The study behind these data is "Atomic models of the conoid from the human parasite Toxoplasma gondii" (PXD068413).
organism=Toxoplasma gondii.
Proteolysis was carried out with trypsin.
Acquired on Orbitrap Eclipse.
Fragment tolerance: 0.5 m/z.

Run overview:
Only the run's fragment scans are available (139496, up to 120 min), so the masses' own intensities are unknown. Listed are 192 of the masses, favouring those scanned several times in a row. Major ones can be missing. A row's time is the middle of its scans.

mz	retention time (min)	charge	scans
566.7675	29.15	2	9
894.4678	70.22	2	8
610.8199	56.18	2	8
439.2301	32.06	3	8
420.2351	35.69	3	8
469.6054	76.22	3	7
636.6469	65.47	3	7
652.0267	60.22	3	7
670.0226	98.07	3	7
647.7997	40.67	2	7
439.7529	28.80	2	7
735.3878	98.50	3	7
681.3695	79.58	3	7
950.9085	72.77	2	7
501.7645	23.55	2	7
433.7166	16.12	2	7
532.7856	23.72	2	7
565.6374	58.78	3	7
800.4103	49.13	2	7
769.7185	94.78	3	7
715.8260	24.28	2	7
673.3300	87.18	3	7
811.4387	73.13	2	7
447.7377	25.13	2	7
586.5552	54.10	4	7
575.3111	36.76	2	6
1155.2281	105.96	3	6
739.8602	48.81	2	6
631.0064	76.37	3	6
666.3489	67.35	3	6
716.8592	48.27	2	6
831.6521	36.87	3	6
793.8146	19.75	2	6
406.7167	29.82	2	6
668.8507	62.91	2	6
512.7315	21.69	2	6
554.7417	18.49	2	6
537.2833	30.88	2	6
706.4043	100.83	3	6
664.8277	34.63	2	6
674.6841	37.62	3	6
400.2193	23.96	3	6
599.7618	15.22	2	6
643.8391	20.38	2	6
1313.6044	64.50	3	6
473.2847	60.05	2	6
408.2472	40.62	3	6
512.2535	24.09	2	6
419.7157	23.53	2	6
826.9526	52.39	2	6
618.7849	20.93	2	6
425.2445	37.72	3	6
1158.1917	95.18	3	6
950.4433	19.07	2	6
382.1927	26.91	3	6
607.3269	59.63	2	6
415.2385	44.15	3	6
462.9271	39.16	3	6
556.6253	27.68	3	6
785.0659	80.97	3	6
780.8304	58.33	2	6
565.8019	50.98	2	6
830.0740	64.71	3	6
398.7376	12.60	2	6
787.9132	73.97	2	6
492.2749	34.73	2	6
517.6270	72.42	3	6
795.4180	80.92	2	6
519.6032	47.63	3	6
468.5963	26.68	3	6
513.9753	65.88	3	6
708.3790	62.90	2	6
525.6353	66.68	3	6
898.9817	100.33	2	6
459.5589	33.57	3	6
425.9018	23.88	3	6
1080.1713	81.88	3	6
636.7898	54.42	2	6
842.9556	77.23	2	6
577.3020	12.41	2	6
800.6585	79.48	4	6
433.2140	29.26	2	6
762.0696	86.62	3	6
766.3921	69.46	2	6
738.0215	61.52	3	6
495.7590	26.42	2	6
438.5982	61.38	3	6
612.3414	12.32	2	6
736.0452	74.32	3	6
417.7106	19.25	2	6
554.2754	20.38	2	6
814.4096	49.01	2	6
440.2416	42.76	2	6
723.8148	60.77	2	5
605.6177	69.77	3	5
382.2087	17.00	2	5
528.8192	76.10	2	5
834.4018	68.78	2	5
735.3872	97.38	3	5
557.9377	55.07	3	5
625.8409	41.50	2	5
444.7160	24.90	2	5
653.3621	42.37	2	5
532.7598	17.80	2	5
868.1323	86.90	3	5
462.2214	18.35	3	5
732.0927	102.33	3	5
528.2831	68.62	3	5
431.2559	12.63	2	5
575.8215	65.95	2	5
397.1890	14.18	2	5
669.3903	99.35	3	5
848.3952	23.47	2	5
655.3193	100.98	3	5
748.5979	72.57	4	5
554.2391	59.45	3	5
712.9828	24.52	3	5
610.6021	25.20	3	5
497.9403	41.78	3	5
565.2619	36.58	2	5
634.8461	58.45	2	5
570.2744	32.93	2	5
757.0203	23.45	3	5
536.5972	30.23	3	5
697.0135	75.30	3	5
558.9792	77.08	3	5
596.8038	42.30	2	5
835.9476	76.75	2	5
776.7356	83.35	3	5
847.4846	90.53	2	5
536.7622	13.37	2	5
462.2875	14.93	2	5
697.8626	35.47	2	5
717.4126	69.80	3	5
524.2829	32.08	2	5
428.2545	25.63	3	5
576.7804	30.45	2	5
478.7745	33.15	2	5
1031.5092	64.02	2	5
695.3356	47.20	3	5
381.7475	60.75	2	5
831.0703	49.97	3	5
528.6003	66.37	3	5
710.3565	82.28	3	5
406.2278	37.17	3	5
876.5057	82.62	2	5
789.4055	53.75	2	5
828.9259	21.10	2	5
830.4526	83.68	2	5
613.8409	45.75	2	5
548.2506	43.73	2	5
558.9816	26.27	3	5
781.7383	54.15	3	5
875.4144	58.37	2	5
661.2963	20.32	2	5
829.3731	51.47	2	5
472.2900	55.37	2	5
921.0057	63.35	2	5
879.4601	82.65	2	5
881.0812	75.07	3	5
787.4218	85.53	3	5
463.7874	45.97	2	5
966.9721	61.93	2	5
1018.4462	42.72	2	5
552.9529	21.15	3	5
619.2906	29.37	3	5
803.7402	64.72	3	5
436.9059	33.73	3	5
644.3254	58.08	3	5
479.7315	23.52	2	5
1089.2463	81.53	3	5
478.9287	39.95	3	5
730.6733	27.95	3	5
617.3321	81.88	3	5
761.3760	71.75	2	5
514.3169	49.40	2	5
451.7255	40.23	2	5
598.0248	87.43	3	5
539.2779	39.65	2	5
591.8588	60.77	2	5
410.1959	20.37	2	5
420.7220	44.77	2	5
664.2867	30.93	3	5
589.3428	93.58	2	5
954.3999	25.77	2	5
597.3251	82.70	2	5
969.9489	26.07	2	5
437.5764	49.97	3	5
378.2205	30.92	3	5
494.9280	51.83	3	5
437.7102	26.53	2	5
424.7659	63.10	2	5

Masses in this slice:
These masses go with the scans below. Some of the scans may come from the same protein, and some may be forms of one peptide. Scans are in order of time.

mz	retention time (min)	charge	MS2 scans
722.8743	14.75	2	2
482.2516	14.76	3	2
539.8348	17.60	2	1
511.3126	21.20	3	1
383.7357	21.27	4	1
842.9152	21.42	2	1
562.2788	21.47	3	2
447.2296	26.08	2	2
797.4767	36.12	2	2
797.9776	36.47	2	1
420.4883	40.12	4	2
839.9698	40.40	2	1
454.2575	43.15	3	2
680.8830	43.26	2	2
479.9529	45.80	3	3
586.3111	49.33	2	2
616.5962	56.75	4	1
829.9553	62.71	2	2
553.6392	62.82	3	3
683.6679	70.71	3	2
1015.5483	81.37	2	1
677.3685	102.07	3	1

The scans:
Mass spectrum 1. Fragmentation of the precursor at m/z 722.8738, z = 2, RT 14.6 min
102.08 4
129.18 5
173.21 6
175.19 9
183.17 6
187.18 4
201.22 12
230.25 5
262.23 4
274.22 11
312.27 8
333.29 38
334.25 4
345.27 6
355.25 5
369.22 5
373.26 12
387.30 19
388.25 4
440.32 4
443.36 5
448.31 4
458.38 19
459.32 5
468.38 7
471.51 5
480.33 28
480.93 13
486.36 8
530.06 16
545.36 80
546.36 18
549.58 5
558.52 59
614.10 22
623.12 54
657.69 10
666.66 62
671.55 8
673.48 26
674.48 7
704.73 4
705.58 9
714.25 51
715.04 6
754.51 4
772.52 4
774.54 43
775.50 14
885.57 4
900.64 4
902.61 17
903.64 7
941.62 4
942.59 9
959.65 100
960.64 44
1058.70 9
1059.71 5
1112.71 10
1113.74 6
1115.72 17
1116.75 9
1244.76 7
Fragment annotation:
959.65 y9
545.36 y5
666.66 y13²⁺
558.52 y11²⁺
623.12 y12²⁺
714.25 prec-H2O²⁺
960.64 y9 isotope
774.54 y7
333.29 y3
480.33 y9²⁺
673.48 y6
614.10 y12-H2O²⁺
458.38 a5
387.30 b4
546.36 y5 isotope
1115.72 y11
902.61 y8
530.06 y10²⁺
775.50 y7 isotope
201.22 b2
1112.71 b11
942.59 y9-NH3
1116.75 y11 isotope
1058.70 y10
175.19 y1
486.36 b5
312.27 b3-H2O
671.55 b7
674.48 y6 isotope
468.38 b5-H2O
903.64 y8 isotope
1244.76 y12
173.21 a2
1113.74 b11 isotope
183.17 b2-H2O
1059.71 y10 isotope
369.22 b4-H2O
262.23 y2
900.64 b9
448.31 y4
388.25 b4 isotope
885.57 y8-NH3
772.52 b8
941.62 y9-H2O
754.51 b8-H2O
Possible identities: {"LSEGVGQTKPDASR": "near certain, 99%"}

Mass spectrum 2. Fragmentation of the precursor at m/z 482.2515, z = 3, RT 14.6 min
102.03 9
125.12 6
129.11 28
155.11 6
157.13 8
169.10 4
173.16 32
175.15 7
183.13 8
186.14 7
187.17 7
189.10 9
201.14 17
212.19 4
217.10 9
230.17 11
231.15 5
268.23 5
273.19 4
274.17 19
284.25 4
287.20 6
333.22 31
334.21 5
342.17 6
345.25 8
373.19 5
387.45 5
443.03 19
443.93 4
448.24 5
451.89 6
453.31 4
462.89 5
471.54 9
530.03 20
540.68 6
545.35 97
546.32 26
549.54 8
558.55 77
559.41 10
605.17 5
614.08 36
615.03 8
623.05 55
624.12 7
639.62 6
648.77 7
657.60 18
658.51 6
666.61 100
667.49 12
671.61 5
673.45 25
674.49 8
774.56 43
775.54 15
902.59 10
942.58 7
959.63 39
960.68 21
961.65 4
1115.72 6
Same neutral mass as scan 1, in a different charge state and at about the same time. The peaks in common include scan 1's y7, y8, y9, y10²⁺, y11, y11²⁺, y12²⁺ and y13²⁺.
Fragment annotation:
666.61 y13²⁺
545.35 y5
558.55 y11²⁺
623.05 y12²⁺
774.56 y7
959.63 y9
614.08 y12-H2O²⁺
173.16 a2
333.22 y3
546.32 y5 isotope
673.45 y6
960.68 y9 isotope
530.03 y10²⁺
443.03 y8-H2O²⁺
657.60 y13-H2O²⁺
201.14 b2
775.54 y7 isotope
902.59 y8
471.54 y9-H2O²⁺
549.54 y11-H2O²⁺
674.49 y6 isotope
183.13 b2-H2O
175.15 y1
942.58 y9-NH3
1115.72 y11
451.89 y8²⁺
448.24 y4
273.19 y5²⁺
Possible identities: {"LSEGVGQTKPDASR": "near certain, 99%"}

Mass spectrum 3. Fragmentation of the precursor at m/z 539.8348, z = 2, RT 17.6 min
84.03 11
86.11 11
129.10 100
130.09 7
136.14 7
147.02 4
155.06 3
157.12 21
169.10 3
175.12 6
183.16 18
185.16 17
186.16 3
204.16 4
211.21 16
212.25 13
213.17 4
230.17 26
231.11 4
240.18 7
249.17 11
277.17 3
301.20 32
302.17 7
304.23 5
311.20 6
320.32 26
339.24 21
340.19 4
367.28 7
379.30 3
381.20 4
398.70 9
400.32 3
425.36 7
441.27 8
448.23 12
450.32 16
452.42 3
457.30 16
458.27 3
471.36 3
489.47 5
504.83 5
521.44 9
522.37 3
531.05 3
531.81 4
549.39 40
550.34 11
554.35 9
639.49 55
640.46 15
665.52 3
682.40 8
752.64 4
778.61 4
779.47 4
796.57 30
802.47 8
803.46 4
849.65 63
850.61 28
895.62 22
Fragment annotation:
129.10 y1-H2O
849.65 y9
639.49 y7
301.20 y3
850.61 y9 isotope
230.17 b2
320.32 y7²⁺
640.46 y7 isotope
86.11 L/I immonium
425.36 y9²⁺
489.47 y10²⁺
778.61 b8
147.02 y1
752.64 y8
204.16 y2
400.32 y4
471.36 y5
531.05 prec-H2O²⁺
Possible identities: {"TKPLPAAVPGK": "near certain, 99%"}

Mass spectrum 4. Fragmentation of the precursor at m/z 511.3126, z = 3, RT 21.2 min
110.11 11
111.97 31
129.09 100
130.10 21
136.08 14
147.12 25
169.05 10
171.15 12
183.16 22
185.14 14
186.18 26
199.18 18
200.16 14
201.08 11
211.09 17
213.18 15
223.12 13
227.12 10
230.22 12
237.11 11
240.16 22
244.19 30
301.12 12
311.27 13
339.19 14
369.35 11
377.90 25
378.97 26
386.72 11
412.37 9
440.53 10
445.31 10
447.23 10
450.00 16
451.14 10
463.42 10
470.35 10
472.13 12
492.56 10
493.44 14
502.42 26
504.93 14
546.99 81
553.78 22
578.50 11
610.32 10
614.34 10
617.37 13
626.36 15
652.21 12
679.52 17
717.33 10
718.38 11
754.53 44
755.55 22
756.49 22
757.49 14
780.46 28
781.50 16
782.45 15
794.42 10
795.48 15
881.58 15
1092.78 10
Against scan 3, this peptide measures about 453.26 Da heavier. Shared peaks include that scan's b2 and y1. Shifted by that mass, divided by the ion's charge: that scan's y3 to 754.53 (y7 here), y7 to 1092.78 (y11 here), y7²⁺ to 546.99 (y11²⁺ here), y9²⁺ to 652.21 (y13²⁺ here).
Fragment annotation:
129.09 y1-H2O
546.99 y11²⁺
754.53 y7
244.19 y2
377.90 y7²⁺
147.12 y1
755.55 y7 isotope
679.52 b7
213.18 b2-NH3
652.21 y13²⁺
230.22 b2
440.53 b4
1092.78 y11
Possible identities: {"TKPLPAAVPGKEVPK": "near certain, 99%"}

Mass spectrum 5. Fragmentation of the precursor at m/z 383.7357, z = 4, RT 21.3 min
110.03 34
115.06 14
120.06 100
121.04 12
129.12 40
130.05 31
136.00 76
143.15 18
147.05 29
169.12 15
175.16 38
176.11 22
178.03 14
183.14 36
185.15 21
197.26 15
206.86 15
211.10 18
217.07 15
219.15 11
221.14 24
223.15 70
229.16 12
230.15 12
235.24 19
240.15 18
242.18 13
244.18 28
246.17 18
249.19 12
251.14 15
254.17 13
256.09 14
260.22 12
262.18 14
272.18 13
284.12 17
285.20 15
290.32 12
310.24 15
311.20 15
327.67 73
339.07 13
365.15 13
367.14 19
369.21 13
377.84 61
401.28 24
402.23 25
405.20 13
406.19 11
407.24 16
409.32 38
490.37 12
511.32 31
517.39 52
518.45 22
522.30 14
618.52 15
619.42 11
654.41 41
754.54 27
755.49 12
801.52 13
Same neutral mass as scan 4, at another charge and at about the same time. Shared peaks include scan 4's y1, y2, y7 and y7²⁺.
Fragment annotation:
377.84 y7²⁺
129.12 y1-H2O
147.05 y1
244.18 y2
754.54 y7
310.24 b3-NH3
755.49 y7 isotope
Possible identities: {"TKPLPAAVPGKEVPK": "very likely, 90%"}

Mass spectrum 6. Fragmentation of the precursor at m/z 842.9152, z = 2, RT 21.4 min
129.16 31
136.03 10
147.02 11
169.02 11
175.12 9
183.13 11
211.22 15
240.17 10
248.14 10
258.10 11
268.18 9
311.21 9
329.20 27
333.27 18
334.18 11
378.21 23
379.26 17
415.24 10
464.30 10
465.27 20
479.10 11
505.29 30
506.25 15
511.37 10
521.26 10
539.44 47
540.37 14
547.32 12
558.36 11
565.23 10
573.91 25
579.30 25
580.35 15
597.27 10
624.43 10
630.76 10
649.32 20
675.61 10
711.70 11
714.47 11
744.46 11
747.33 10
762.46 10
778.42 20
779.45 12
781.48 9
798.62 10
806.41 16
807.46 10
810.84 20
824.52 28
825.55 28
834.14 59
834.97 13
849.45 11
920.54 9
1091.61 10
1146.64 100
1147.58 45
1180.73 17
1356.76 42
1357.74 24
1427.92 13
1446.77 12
Fragment annotation:
1146.64 y11
834.14 prec-H2O²⁺
539.44 b5
1147.58 y11 isotope
1356.76 y13
129.16 y1-H2O
505.29 y4
329.20 b3
573.91 y11²⁺
1357.74 y13 isotope
778.42 y7
649.32 y6
1180.73 b12
540.37 b5 isotope
779.45 y7 isotope
714.47 y14²⁺
849.45 y8
258.10 b2
240.17 b2-H2O
511.37 a5
248.14 y2
920.54 y9
311.21 b3-H2O
Possible identities: {"KEAPLPEAAEGSPC[Carbamidomethyl]TK": "near certain, 99%"}

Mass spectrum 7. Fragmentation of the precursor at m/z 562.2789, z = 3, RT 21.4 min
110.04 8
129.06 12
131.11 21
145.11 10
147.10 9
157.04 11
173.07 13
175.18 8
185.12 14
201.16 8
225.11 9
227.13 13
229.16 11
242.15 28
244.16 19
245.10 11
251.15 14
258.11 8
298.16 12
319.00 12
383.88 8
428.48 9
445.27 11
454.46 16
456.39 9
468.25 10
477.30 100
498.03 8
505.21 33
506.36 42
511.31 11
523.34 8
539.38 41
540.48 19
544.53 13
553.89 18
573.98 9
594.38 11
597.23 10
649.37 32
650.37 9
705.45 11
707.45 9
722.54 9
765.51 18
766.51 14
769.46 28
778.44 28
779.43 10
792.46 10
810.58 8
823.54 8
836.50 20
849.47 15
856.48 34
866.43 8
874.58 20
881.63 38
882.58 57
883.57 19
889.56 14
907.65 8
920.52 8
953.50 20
The same neutral mass as scan 6, at another charge and at about the same time. The peaks in common include scan 6's b2, b5, y4, y6, y7, y8, y9 and y11²⁺.
Fragment annotation:
539.38 b5
505.21 y4
649.37 y6
778.44 y7
836.50 b8
540.48 b5 isotope
765.51 b7
454.46 b9²⁺
849.47 y8
889.56 b9-H2O
319.00 b6²⁺
445.27 b9-H2O²⁺
779.43 y7 isotope
650.37 y6 isotope
147.10 y1
573.98 y11²⁺
258.11 b2
920.52 y9
907.65 b9
Possible identities: {"KEAPLPEAAEGSPC[Carbamidomethyl]TK": "near certain, 99%"}

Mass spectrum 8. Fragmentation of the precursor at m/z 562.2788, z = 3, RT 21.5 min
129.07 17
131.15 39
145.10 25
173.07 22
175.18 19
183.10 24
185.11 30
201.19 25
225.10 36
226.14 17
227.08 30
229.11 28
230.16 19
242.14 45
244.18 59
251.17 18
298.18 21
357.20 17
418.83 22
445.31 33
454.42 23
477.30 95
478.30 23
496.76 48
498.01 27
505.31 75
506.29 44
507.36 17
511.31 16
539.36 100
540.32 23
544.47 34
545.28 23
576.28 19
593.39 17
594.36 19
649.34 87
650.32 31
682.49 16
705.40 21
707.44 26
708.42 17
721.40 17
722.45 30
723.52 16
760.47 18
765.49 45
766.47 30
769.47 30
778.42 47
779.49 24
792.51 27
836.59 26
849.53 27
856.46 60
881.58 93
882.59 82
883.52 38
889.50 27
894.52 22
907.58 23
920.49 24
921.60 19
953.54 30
Same precursor as scan 7 and at about the same time. Recurring here: that scan's b8, b9, b9²⁺, y4, y6, y7, y8 and y9.
Fragment annotation:
539.36 b5
649.34 y6
505.31 y4
778.42 y7
765.49 b7
445.31 b9-H2O²⁺
650.32 y6 isotope
889.50 b9-H2O
849.53 y8
836.59 b8
920.49 y9
779.49 y7 isotope
454.42 b9²⁺
907.58 b9
540.32 b5 isotope
418.83 b8²⁺
Possible identities: {"KEAPLPEAAEGSPC[Carbamidomethyl]TK": "very likely, 90%"}

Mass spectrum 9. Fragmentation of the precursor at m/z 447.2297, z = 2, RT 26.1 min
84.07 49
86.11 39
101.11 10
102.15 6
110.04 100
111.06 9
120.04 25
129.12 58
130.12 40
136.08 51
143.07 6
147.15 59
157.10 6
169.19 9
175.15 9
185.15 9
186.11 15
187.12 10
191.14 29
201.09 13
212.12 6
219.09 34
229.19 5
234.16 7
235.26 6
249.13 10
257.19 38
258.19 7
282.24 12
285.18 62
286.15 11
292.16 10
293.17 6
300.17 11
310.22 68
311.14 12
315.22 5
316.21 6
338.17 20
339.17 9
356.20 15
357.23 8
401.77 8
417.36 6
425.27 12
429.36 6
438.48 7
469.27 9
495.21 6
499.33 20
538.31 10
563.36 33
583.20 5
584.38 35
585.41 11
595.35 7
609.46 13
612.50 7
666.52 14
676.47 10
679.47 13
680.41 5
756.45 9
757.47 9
Fragment annotation:
310.22 y2
285.18 b2
147.15 y1
129.12 y1-H2O
136.08 Y immonium
86.11 L/I immonium
257.19 a2
584.38 b5
120.04 F immonium
338.17 b3-H2O
356.20 b3
609.46 y5
425.27 y3
585.41 b5 isotope
538.31 y4
292.16 y2-H2O
469.27 b4
756.45 y6
438.48 prec-H2O²⁺
Possible identities: {"HFALDYK": "near certain, 99%"}

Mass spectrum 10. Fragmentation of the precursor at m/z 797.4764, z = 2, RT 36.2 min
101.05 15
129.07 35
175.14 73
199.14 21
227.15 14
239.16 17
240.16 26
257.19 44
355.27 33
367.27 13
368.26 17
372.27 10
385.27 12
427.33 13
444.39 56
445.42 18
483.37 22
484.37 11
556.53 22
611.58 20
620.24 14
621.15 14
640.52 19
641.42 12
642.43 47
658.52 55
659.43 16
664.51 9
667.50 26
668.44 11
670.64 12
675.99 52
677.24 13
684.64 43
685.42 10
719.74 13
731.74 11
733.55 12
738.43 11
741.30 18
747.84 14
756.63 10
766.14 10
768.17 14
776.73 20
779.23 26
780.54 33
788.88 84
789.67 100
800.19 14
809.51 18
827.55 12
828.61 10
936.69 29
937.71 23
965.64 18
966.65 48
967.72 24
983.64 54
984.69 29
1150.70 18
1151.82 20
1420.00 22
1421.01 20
Fragment annotation:
788.88 prec-H2O²⁺
175.14 y1
444.39 y3
658.52 y5
983.64 y8
966.65 y8-NH3
684.64 y11²⁺
355.27 b3
984.69 y8 isotope
936.69 b8
967.72 y8-NH3 isotope
1420.00 b12
483.37 b4
556.53 y9²⁺
199.14 a2
1421.01 b12 isotope
611.58 b5 or y10-H2O²⁺
640.52 y5-H2O
965.64 y8-H2O
445.42 y3 isotope
741.30 y12²⁺
1150.70 b10
659.43 y5 isotope
227.15 b2
427.33 y3-NH3
Possible identities: {"LIQQKPLDVDLRR": "near certain, 99%"}

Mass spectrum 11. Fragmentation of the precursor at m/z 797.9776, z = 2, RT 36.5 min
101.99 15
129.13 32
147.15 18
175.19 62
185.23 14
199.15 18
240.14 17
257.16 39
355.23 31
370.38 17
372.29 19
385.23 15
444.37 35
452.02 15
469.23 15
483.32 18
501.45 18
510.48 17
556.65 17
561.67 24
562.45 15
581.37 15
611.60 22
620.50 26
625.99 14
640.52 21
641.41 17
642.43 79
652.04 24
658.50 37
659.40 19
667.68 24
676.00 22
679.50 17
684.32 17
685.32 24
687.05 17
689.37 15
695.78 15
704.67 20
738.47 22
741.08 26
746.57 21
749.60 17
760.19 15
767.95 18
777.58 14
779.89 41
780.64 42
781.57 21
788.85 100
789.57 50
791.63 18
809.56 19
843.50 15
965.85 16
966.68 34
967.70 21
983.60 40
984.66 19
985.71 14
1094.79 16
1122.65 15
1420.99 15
Fragment annotation:
788.85 prec-H2O²⁺
175.19 y1
983.60 y8
658.50 y5
444.37 y3
355.23 b3
620.50 y10²⁺
741.08 y12²⁺
611.60 y10-H2O²⁺ or b5
640.52 y5-H2O
659.40 y5 isotope
984.66 y8 isotope
199.15 a2
483.32 b4
556.65 y9²⁺
Possible identities: {"LIQQKPLDVDLRR selected as M+1": "near certain, 99%"}

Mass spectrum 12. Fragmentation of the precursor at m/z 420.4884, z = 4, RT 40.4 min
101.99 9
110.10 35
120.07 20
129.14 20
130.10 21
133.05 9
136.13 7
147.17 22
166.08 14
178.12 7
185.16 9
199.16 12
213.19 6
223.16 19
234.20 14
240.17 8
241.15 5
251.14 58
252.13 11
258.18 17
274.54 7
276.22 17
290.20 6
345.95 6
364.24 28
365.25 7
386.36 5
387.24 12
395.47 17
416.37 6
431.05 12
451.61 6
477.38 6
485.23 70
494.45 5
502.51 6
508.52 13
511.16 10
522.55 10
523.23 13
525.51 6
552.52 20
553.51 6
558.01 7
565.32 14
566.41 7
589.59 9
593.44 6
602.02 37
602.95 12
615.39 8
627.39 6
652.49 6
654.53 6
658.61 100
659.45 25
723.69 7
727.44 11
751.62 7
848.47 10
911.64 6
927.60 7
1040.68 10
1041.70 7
Fragment annotation:
658.61 y11²⁺
485.23 y12³⁺
602.02 y10²⁺
110.10 H immonium
364.24 b3
147.17 y1
130.10 y1-NH3
552.52 y9²⁺
129.14 y1-H2O
258.18 y2-H2O
276.22 y2
565.32 y4
508.52 b9²⁺
387.24 y3-H2O
199.16 a2
848.47 y7
558.01 b10²⁺
365.25 b3 isotope
477.38 b4
911.64 b8-NH3
Possible identities: {"LLHLVVRPSVC[Carbamidomethyl]EEK": "near certain, 99%"}

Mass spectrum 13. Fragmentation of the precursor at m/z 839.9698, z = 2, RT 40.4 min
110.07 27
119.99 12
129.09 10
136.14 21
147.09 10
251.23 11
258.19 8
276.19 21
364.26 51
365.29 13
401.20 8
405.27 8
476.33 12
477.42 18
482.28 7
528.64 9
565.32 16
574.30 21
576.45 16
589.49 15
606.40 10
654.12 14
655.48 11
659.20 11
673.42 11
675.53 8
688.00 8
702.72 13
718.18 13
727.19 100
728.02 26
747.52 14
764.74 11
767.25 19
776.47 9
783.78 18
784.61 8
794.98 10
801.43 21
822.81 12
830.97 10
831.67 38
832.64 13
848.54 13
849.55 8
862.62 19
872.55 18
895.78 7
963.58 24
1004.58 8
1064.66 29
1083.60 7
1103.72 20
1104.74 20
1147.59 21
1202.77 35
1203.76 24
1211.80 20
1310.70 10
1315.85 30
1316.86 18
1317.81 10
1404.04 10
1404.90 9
The same neutral mass as scan 12, in a different charge state and at about the same time. Recurring here: that scan's b3, b4, y1, y2, y4 and y7.
Fragment annotation:
727.19 y12²⁺
364.26 b3
1202.77 y10
1315.85 y11
110.07 H immonium
1203.76 y10 isotope
276.19 y2
1103.72 y9
767.25 b13²⁺
477.42 b4
783.78 y13²⁺
1316.86 y11 isotope
576.45 b5
565.32 y4
848.54 y7
702.72 b12²⁺
365.29 b3 isotope
830.97 prec-H2O²⁺
147.09 y1
1004.58 y8
405.27 y3
675.53 b6
849.55 y7 isotope
Possible identities: {"LLHLVVRPSVC[Carbamidomethyl]EEK": "near certain, 99%"}

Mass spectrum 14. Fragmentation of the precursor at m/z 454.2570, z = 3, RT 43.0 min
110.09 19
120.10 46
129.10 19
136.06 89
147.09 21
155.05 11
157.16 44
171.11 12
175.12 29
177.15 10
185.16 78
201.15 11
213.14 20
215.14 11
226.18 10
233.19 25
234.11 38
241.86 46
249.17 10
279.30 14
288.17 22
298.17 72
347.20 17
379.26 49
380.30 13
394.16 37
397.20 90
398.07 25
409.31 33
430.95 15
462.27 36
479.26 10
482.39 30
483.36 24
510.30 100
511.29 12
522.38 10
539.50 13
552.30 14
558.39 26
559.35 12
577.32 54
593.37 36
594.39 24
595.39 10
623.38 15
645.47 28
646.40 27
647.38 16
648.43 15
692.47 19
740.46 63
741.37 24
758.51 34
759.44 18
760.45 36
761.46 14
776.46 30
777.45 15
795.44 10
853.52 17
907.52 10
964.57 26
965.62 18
Fragment annotation:
397.20 b4
185.16 a2
120.10 F immonium
157.16 y1-H2O
760.45 y7
175.12 y1
645.47 y6
558.39 y5
964.57 y9
398.07 b4 isotope
213.14 b2
965.62 y9 isotope
761.46 y7 isotope
539.50 y10²⁺
559.35 y5 isotope
907.52 y8
Possible identities: {"IVALGFDSPTGKR": "near certain, 99%"}

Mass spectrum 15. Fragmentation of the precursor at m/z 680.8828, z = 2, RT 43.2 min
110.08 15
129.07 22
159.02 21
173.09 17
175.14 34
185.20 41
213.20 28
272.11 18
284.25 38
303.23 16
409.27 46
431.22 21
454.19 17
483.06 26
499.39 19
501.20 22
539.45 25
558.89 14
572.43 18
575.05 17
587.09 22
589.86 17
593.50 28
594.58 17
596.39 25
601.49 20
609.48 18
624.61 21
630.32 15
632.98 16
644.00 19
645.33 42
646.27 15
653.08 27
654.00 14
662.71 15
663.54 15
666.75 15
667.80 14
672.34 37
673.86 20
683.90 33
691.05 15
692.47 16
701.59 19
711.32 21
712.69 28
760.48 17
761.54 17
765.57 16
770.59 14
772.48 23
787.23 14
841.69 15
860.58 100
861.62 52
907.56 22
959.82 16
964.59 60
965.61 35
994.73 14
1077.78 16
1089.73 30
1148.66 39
Same neutral mass as scan 14, in a different charge state and at about the same time. The peaks in common include that scan's b2, y1, y6, y7, y8, y9 and y10²⁺.
Fragment annotation:
964.59 y9
645.33 y6
185.20 a2
1148.66 y11
284.25 b3
672.34 prec-H2O²⁺
965.61 y9 isotope
175.14 y1
213.20 b2
483.06 y9²⁺
539.45 y10²⁺
907.56 y8
624.61 y12²⁺
601.49 b6
760.48 y7
575.05 y11²⁺
303.23 y2
646.27 y6 isotope
Possible identities: {"IVALGFDSPTGKR": "near certain, 99%"}

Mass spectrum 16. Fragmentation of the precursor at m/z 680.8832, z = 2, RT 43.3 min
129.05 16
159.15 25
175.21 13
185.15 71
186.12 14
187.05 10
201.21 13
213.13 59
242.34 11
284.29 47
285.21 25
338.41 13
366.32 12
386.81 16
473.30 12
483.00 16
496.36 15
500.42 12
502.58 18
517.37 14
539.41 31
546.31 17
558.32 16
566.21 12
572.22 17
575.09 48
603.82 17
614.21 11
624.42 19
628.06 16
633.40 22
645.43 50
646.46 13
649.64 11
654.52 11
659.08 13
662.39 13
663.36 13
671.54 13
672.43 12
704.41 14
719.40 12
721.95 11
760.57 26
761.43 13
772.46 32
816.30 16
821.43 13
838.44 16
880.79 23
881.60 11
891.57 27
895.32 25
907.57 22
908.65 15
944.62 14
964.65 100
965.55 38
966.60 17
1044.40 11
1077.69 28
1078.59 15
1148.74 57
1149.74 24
Same precursor as scan 15 and at about the same time. Recurring here: scan 15's y7, y8, y9, y9²⁺, y10²⁺, y11, y11²⁺ and y12²⁺.
Fragment annotation:
964.65 y9
185.15 a2
213.13 b2
1148.74 y11
645.43 y6
575.09 y11²⁺
284.29 b3
965.55 y9 isotope
539.41 y10²⁺
1077.69 y10
760.57 y7
1149.74 y11 isotope
907.57 y8
624.42 y12²⁺
558.32 y5
483.00 y9²⁺
1078.59 y10 isotope
908.65 y8 isotope
646.46 y6 isotope
761.43 y7 isotope
175.21 y1
Possible identities: {"IVALGFDSPTGKR": "near certain, 99%"}

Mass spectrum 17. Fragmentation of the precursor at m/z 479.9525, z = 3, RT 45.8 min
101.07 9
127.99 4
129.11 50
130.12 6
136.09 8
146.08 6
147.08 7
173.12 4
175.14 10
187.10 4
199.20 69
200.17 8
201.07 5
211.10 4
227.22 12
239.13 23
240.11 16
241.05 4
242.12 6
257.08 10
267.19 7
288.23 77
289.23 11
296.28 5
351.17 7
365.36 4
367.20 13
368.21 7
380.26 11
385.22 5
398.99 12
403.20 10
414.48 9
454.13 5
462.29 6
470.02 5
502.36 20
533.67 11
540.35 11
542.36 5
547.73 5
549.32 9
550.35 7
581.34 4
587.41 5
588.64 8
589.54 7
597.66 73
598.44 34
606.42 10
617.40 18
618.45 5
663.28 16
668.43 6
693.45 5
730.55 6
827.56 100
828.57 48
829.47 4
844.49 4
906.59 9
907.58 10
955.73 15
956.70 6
Compared with scan 10, the neutral mass is about 156.10 Da lighter. The peaks in common include that scan's b2 and y1. Moved by the same mass, divided by the ion's charge: scan 10's y3 to 288.23 (y2 here), y5 to 502.36 (y4 here), y8 to 827.56 (y7 here), y11²⁺ to 606.42 (y10²⁺ here), y12²⁺ to 663.28 (y11²⁺ here).
Fragment annotation:
827.56 y7
288.23 y2
199.20 a2
828.57 y7 isotope
502.36 y4
617.40 y5
663.28 y11²⁺
955.73 y8
227.22 b2
606.42 y10²⁺
175.14 y1
403.20 y3
414.48 y7²⁺
730.55 y6
956.70 y8 isotope
385.22 y3-H2O
618.45 y5 isotope
542.36 y9²⁺
Possible identities: {"LIQQKPLDVDLR": "near certain, 99%"}

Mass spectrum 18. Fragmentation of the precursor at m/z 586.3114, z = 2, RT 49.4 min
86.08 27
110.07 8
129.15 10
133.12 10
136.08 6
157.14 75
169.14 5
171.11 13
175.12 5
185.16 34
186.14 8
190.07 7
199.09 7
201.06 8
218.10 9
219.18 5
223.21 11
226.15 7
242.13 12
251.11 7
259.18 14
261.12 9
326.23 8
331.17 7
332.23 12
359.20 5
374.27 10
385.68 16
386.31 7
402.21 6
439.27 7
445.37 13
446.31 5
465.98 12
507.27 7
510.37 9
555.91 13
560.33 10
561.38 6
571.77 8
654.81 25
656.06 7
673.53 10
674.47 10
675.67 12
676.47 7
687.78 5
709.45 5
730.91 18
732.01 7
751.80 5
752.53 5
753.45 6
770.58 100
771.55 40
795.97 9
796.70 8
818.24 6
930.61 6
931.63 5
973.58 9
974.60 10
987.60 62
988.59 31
Fragment annotation:
770.58 y7
157.14 a2
987.60 y9
771.55 y7 isotope
185.16 b2
988.59 y9 isotope
86.08 L/I immonium
445.37 y4
242.13 b3
332.23 y3
465.98 y8²⁺
129.15 y1-H2O
560.33 y5
673.53 y6
374.27 a4
261.12 y2
402.21 b4
753.45 y7-NH3
930.61 y8
446.31 y4 isotope
709.45 b7-H2O
752.53 y7-H2O
Possible identities: {"AIGC[Carbamidomethyl]PLDLANK": "near certain, 99%"}

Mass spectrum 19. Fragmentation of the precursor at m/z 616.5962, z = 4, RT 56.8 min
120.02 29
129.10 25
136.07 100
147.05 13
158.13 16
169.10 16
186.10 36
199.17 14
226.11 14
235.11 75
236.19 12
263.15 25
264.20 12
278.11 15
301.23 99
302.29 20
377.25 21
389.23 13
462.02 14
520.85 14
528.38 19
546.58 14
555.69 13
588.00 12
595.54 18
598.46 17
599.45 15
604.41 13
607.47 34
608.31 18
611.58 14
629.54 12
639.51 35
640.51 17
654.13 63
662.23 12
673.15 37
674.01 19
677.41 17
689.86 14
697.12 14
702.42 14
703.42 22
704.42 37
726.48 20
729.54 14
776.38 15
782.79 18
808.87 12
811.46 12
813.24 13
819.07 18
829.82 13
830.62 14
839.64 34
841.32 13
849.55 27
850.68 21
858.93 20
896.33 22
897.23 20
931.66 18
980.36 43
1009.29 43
Against scan 3, this peptide measures about 1384.70 Da heavier. Shared peaks include that scan's y1, y3, y7 and y9.
Fragment annotation:
136.07 Y immonium
301.23 y3
235.11 a2
654.13 y19³⁺
980.36 y19²⁺
673.15 y20³⁺
186.10 y2-H2O
639.51 y7
839.64 y16²⁺
849.55 y9
263.15 b2
129.10 y1-H2O
896.33 y17²⁺
377.25 b3
931.66 y18²⁺
640.51 y7 isotope
147.05 y1
629.54 b12²⁺
Possible identities: {"VYNAGPALNLEDKTKPLPAAVPGK": "near certain, 99%"}

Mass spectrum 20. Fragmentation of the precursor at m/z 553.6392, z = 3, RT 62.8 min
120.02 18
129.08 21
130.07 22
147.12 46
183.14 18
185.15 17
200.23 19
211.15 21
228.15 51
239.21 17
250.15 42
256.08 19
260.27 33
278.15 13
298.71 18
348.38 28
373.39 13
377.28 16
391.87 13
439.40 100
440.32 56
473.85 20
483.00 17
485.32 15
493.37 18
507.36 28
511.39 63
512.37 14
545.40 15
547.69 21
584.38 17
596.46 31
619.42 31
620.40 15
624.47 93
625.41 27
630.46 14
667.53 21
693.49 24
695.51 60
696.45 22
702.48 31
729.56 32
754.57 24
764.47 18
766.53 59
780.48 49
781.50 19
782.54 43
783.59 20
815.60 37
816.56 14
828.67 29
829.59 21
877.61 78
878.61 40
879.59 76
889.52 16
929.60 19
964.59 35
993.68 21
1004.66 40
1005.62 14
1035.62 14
Fragment annotation:
439.40 y7²⁺
624.47 b6
877.61 y7
879.59 b9
511.39 b5
695.51 b7
780.48 y6
147.12 y1
782.54 b8
878.61 y7 isotope
964.59 y8
702.48 y13²⁺
507.36 y4
348.38 b7²⁺
693.49 y5
696.45 b7 isotope
547.69 prec-H2O³⁺
783.59 b8 isotope
473.85 y8-H2O²⁺
781.50 y6 isotope
764.47 b8-H2O
120.02 F immonium
493.37 b5-H2O
239.21 b2-NH3
483.00 y8²⁺
512.37 b5 isotope
1035.62 y9
391.87 b8²⁺
Possible identities: {"VRPGTIASPSWNVFK": "near certain, 99%"}

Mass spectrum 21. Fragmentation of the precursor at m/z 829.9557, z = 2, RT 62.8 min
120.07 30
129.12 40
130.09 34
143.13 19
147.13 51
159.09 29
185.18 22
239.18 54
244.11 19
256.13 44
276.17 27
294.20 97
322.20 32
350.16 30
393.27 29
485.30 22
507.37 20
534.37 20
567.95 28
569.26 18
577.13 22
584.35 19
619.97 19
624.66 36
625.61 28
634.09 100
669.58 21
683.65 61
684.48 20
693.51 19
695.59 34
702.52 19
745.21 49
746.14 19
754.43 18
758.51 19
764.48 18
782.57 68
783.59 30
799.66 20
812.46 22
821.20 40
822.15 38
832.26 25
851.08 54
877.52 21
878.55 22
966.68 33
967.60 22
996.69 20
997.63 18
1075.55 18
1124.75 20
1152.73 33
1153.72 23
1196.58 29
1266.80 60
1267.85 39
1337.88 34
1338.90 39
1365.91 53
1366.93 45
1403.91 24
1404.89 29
Same neutral mass as scan 20, in a different charge state and at about the same time. Shared peaks include that scan's b6, b7, b8, y1, y4, y5, y7 and y13²⁺.
Fragment annotation:
634.09 b12²⁺
294.20 y2
782.57 b8
683.65 b13²⁺
1266.80 b12
239.18 b2-NH3
1365.91 b13
147.13 y1
1366.93 b13 isotope
256.13 b2
129.12 y1-H2O
821.20 prec-H2O²⁺
1267.85 b12 isotope
624.66 b6
695.59 b7
1152.73 b11
966.68 b10
120.07 F immonium
783.59 b8 isotope
159.09 W immonium
393.27 y3 or b4-NH3
276.17 y2-H2O
1403.91 y13
1153.72 b11 isotope
967.60 b10 isotope
577.13 b11²⁺
877.52 y7
1124.75 a11
507.37 y4
693.51 y5
702.52 y13²⁺
764.48 b8-H2O
Possible identities: {"VRPGTIASPSWNVFK": "near certain, 99%"}

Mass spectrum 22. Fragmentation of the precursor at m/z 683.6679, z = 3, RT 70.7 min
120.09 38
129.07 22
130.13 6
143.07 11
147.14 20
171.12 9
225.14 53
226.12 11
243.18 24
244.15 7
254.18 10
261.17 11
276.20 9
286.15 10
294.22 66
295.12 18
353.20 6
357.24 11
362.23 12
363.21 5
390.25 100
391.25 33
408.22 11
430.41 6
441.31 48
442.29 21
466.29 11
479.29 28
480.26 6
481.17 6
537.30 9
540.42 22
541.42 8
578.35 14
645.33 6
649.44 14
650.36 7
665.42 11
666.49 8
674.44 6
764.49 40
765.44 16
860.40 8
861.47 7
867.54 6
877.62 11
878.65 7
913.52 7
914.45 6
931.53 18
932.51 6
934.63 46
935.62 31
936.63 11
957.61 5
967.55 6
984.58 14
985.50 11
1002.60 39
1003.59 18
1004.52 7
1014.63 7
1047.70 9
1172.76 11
Fragment annotation:
390.25 y3-H2O
934.63 y9
764.49 y7
1002.60 b11
120.09 F immonium
391.25 y3-H2O isotope
935.62 y9 isotope
479.29 y4
243.18 y2-H2O
129.07 b2
147.14 y1
931.53 b10
1003.59 b11 isotope
765.44 y7 isotope
649.44 y6
578.35 y5
877.62 y8
466.29 b10²⁺
261.17 y2
408.22 y3
1047.70 y10
860.40 b9
913.52 b10-H2O
878.65 y8 isotope
650.36 y6 isotope
932.51 b10 isotope
480.26 y4 isotope
Possible identities: {"AGSGDQQTDAAIGLDAVAFNK": "near certain, 99%"}

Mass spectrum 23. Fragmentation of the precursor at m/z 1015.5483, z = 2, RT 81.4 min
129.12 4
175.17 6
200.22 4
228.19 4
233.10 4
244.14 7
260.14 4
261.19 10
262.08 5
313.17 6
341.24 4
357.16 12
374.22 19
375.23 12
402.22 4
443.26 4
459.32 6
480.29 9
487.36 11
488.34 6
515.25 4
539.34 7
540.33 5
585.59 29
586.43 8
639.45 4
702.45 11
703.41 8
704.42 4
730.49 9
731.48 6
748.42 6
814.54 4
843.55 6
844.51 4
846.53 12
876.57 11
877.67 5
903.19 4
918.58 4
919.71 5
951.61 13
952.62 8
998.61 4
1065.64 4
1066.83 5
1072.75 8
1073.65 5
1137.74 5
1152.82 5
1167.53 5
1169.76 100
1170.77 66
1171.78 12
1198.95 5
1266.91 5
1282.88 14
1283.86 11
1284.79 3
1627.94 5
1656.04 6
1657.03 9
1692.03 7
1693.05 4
Fragment annotation:
1169.76 y11
1170.77 y11 isotope
585.59 y11²⁺
1282.88 y12
375.23 b3
357.16 b3-H2O
1283.86 y12 isotope
876.57 y8
480.29 y4
730.49 b6-H2O
1072.75 y10
244.14 b2-H2O
748.42 b6
1656.04 y15
843.55 b7-H2O
175.17 y1
1152.82 y11-NH3
877.67 y8 isotope
1137.74 b10-NH3
1073.65 y10 isotope
Possible identities: {"C[Carbamidomethyl]TIPYLLPPVPVAEPAHR": "near certain, 99%"}

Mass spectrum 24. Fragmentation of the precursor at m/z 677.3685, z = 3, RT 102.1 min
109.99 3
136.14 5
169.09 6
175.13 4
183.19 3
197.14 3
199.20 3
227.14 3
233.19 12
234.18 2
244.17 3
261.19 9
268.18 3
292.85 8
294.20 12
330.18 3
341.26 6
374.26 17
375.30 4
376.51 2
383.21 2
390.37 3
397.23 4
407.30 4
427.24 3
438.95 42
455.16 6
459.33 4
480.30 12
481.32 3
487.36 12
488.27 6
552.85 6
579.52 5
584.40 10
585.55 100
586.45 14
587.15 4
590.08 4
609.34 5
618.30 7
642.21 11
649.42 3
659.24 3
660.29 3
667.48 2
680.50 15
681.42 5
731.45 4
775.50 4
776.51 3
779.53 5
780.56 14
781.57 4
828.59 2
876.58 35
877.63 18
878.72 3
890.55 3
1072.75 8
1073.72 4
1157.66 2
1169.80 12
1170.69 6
Same neutral mass as scan 23, at another charge, but 21 min later. Recurring here: scan 23's y4, y8, y10, y11 and y11²⁺.
Fragment annotation:
585.55 y11²⁺
438.95 y8²⁺
876.58 y8
877.63 y8 isotope
680.50 y6
294.20 y2-H2O
1169.80 y11
480.30 y4
642.21 y12²⁺
1072.75 y10
1170.69 y11 isotope
681.42 y6 isotope
609.34 y5
779.53 y7
136.14 Y immonium
1073.72 y10 isotope
481.32 y4 isotope
244.17 b2-H2O
828.59 y15²⁺
Possible identities: {"C[Carbamidomethyl]TIPYLLPPVPVAEPAHR": "near certain, 99%"}

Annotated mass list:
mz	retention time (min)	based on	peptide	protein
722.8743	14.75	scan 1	LSEGVGQTKPDASR	Transmembrane protein (A0A7J6JWW2)
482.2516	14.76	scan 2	LSEGVGQTKPDASR	Transmembrane protein (A0A7J6JWW2)
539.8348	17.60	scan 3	TKPLPAAVPGK	Transmembrane protein (A0A7J6JWW2)
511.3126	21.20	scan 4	TKPLPAAVPGKEVPK	Transmembrane protein (A0A7J6JWW2)
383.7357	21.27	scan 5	TKPLPAAVPGKEVPK	Transmembrane protein (A0A7J6JWW2)
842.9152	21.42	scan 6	KEAPLPEAAEGSPC[Carbamidomethyl]TK	Transmembrane protein (A0A7J6JWW2)
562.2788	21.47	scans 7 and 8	KEAPLPEAAEGSPC[Carbamidomethyl]TK	Transmembrane protein (A0A7J6JWW2)
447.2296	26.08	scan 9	HFALDYK	Transmembrane protein (A0A7J6JWW2)
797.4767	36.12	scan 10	LIQQKPLDVDLRR	Transmembrane protein (A0A7J6JWW2)
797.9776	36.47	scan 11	LIQQKPLDVDLRR selected as M+1	Transmembrane protein (A0A7J6JWW2)
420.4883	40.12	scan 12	LLHLVVRPSVC[Carbamidomethyl]EEK	Transmembrane protein (A0A7J6JWW2)
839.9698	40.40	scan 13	LLHLVVRPSVC[Carbamidomethyl]EEK	Transmembrane protein (A0A7J6JWW2)
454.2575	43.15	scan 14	IVALGFDSPTGKR	Transmembrane protein (A0A7J6JWW2)
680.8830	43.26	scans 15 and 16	IVALGFDSPTGKR	Transmembrane protein (A0A7J6JWW2)
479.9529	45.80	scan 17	LIQQKPLDVDLR	Transmembrane protein (A0A7J6JWW2)
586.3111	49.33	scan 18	AIGC[Carbamidomethyl]PLDLANK	Transmembrane protein (A0A7J6JWW2)
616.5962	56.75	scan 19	VYNAGPALNLEDKTKPLPAAVPGK	Transmembrane protein (A0A7J6JWW2)
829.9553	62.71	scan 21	VRPGTIASPSWNVFK	Transmembrane protein (A0A7J6JWW2)
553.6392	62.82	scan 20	VRPGTIASPSWNVFK	Transmembrane protein (A0A7J6JWW2)
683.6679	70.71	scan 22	AGSGDQQTDAAIGLDAVAFNK	Transmembrane protein (A0A7J6JWW2)
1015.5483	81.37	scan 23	C[Carbamidomethyl]TIPYLLPPVPVAEPAHR	Transmembrane protein (A0A7J6JWW2)
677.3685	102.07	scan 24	C[Carbamidomethyl]TIPYLLPPVPVAEPAHR	Transmembrane protein (A0A7J6JWW2)

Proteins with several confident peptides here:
- Scans 1, 2, 3, 4, 5, 6, 7, 8, 9, 10, 11, 12, 13, 14, 15, 16, 17, 18, 19, 20, 21, 22, 23 and 24: 14 peptides of Transmembrane protein (TGRH88_051400, A0A7J6JWW2). These scans cover residues 202-222, 252-265, 270-285, 294-311, 365-378, 383-413, 422-434 and 450-492 of its 567 residues.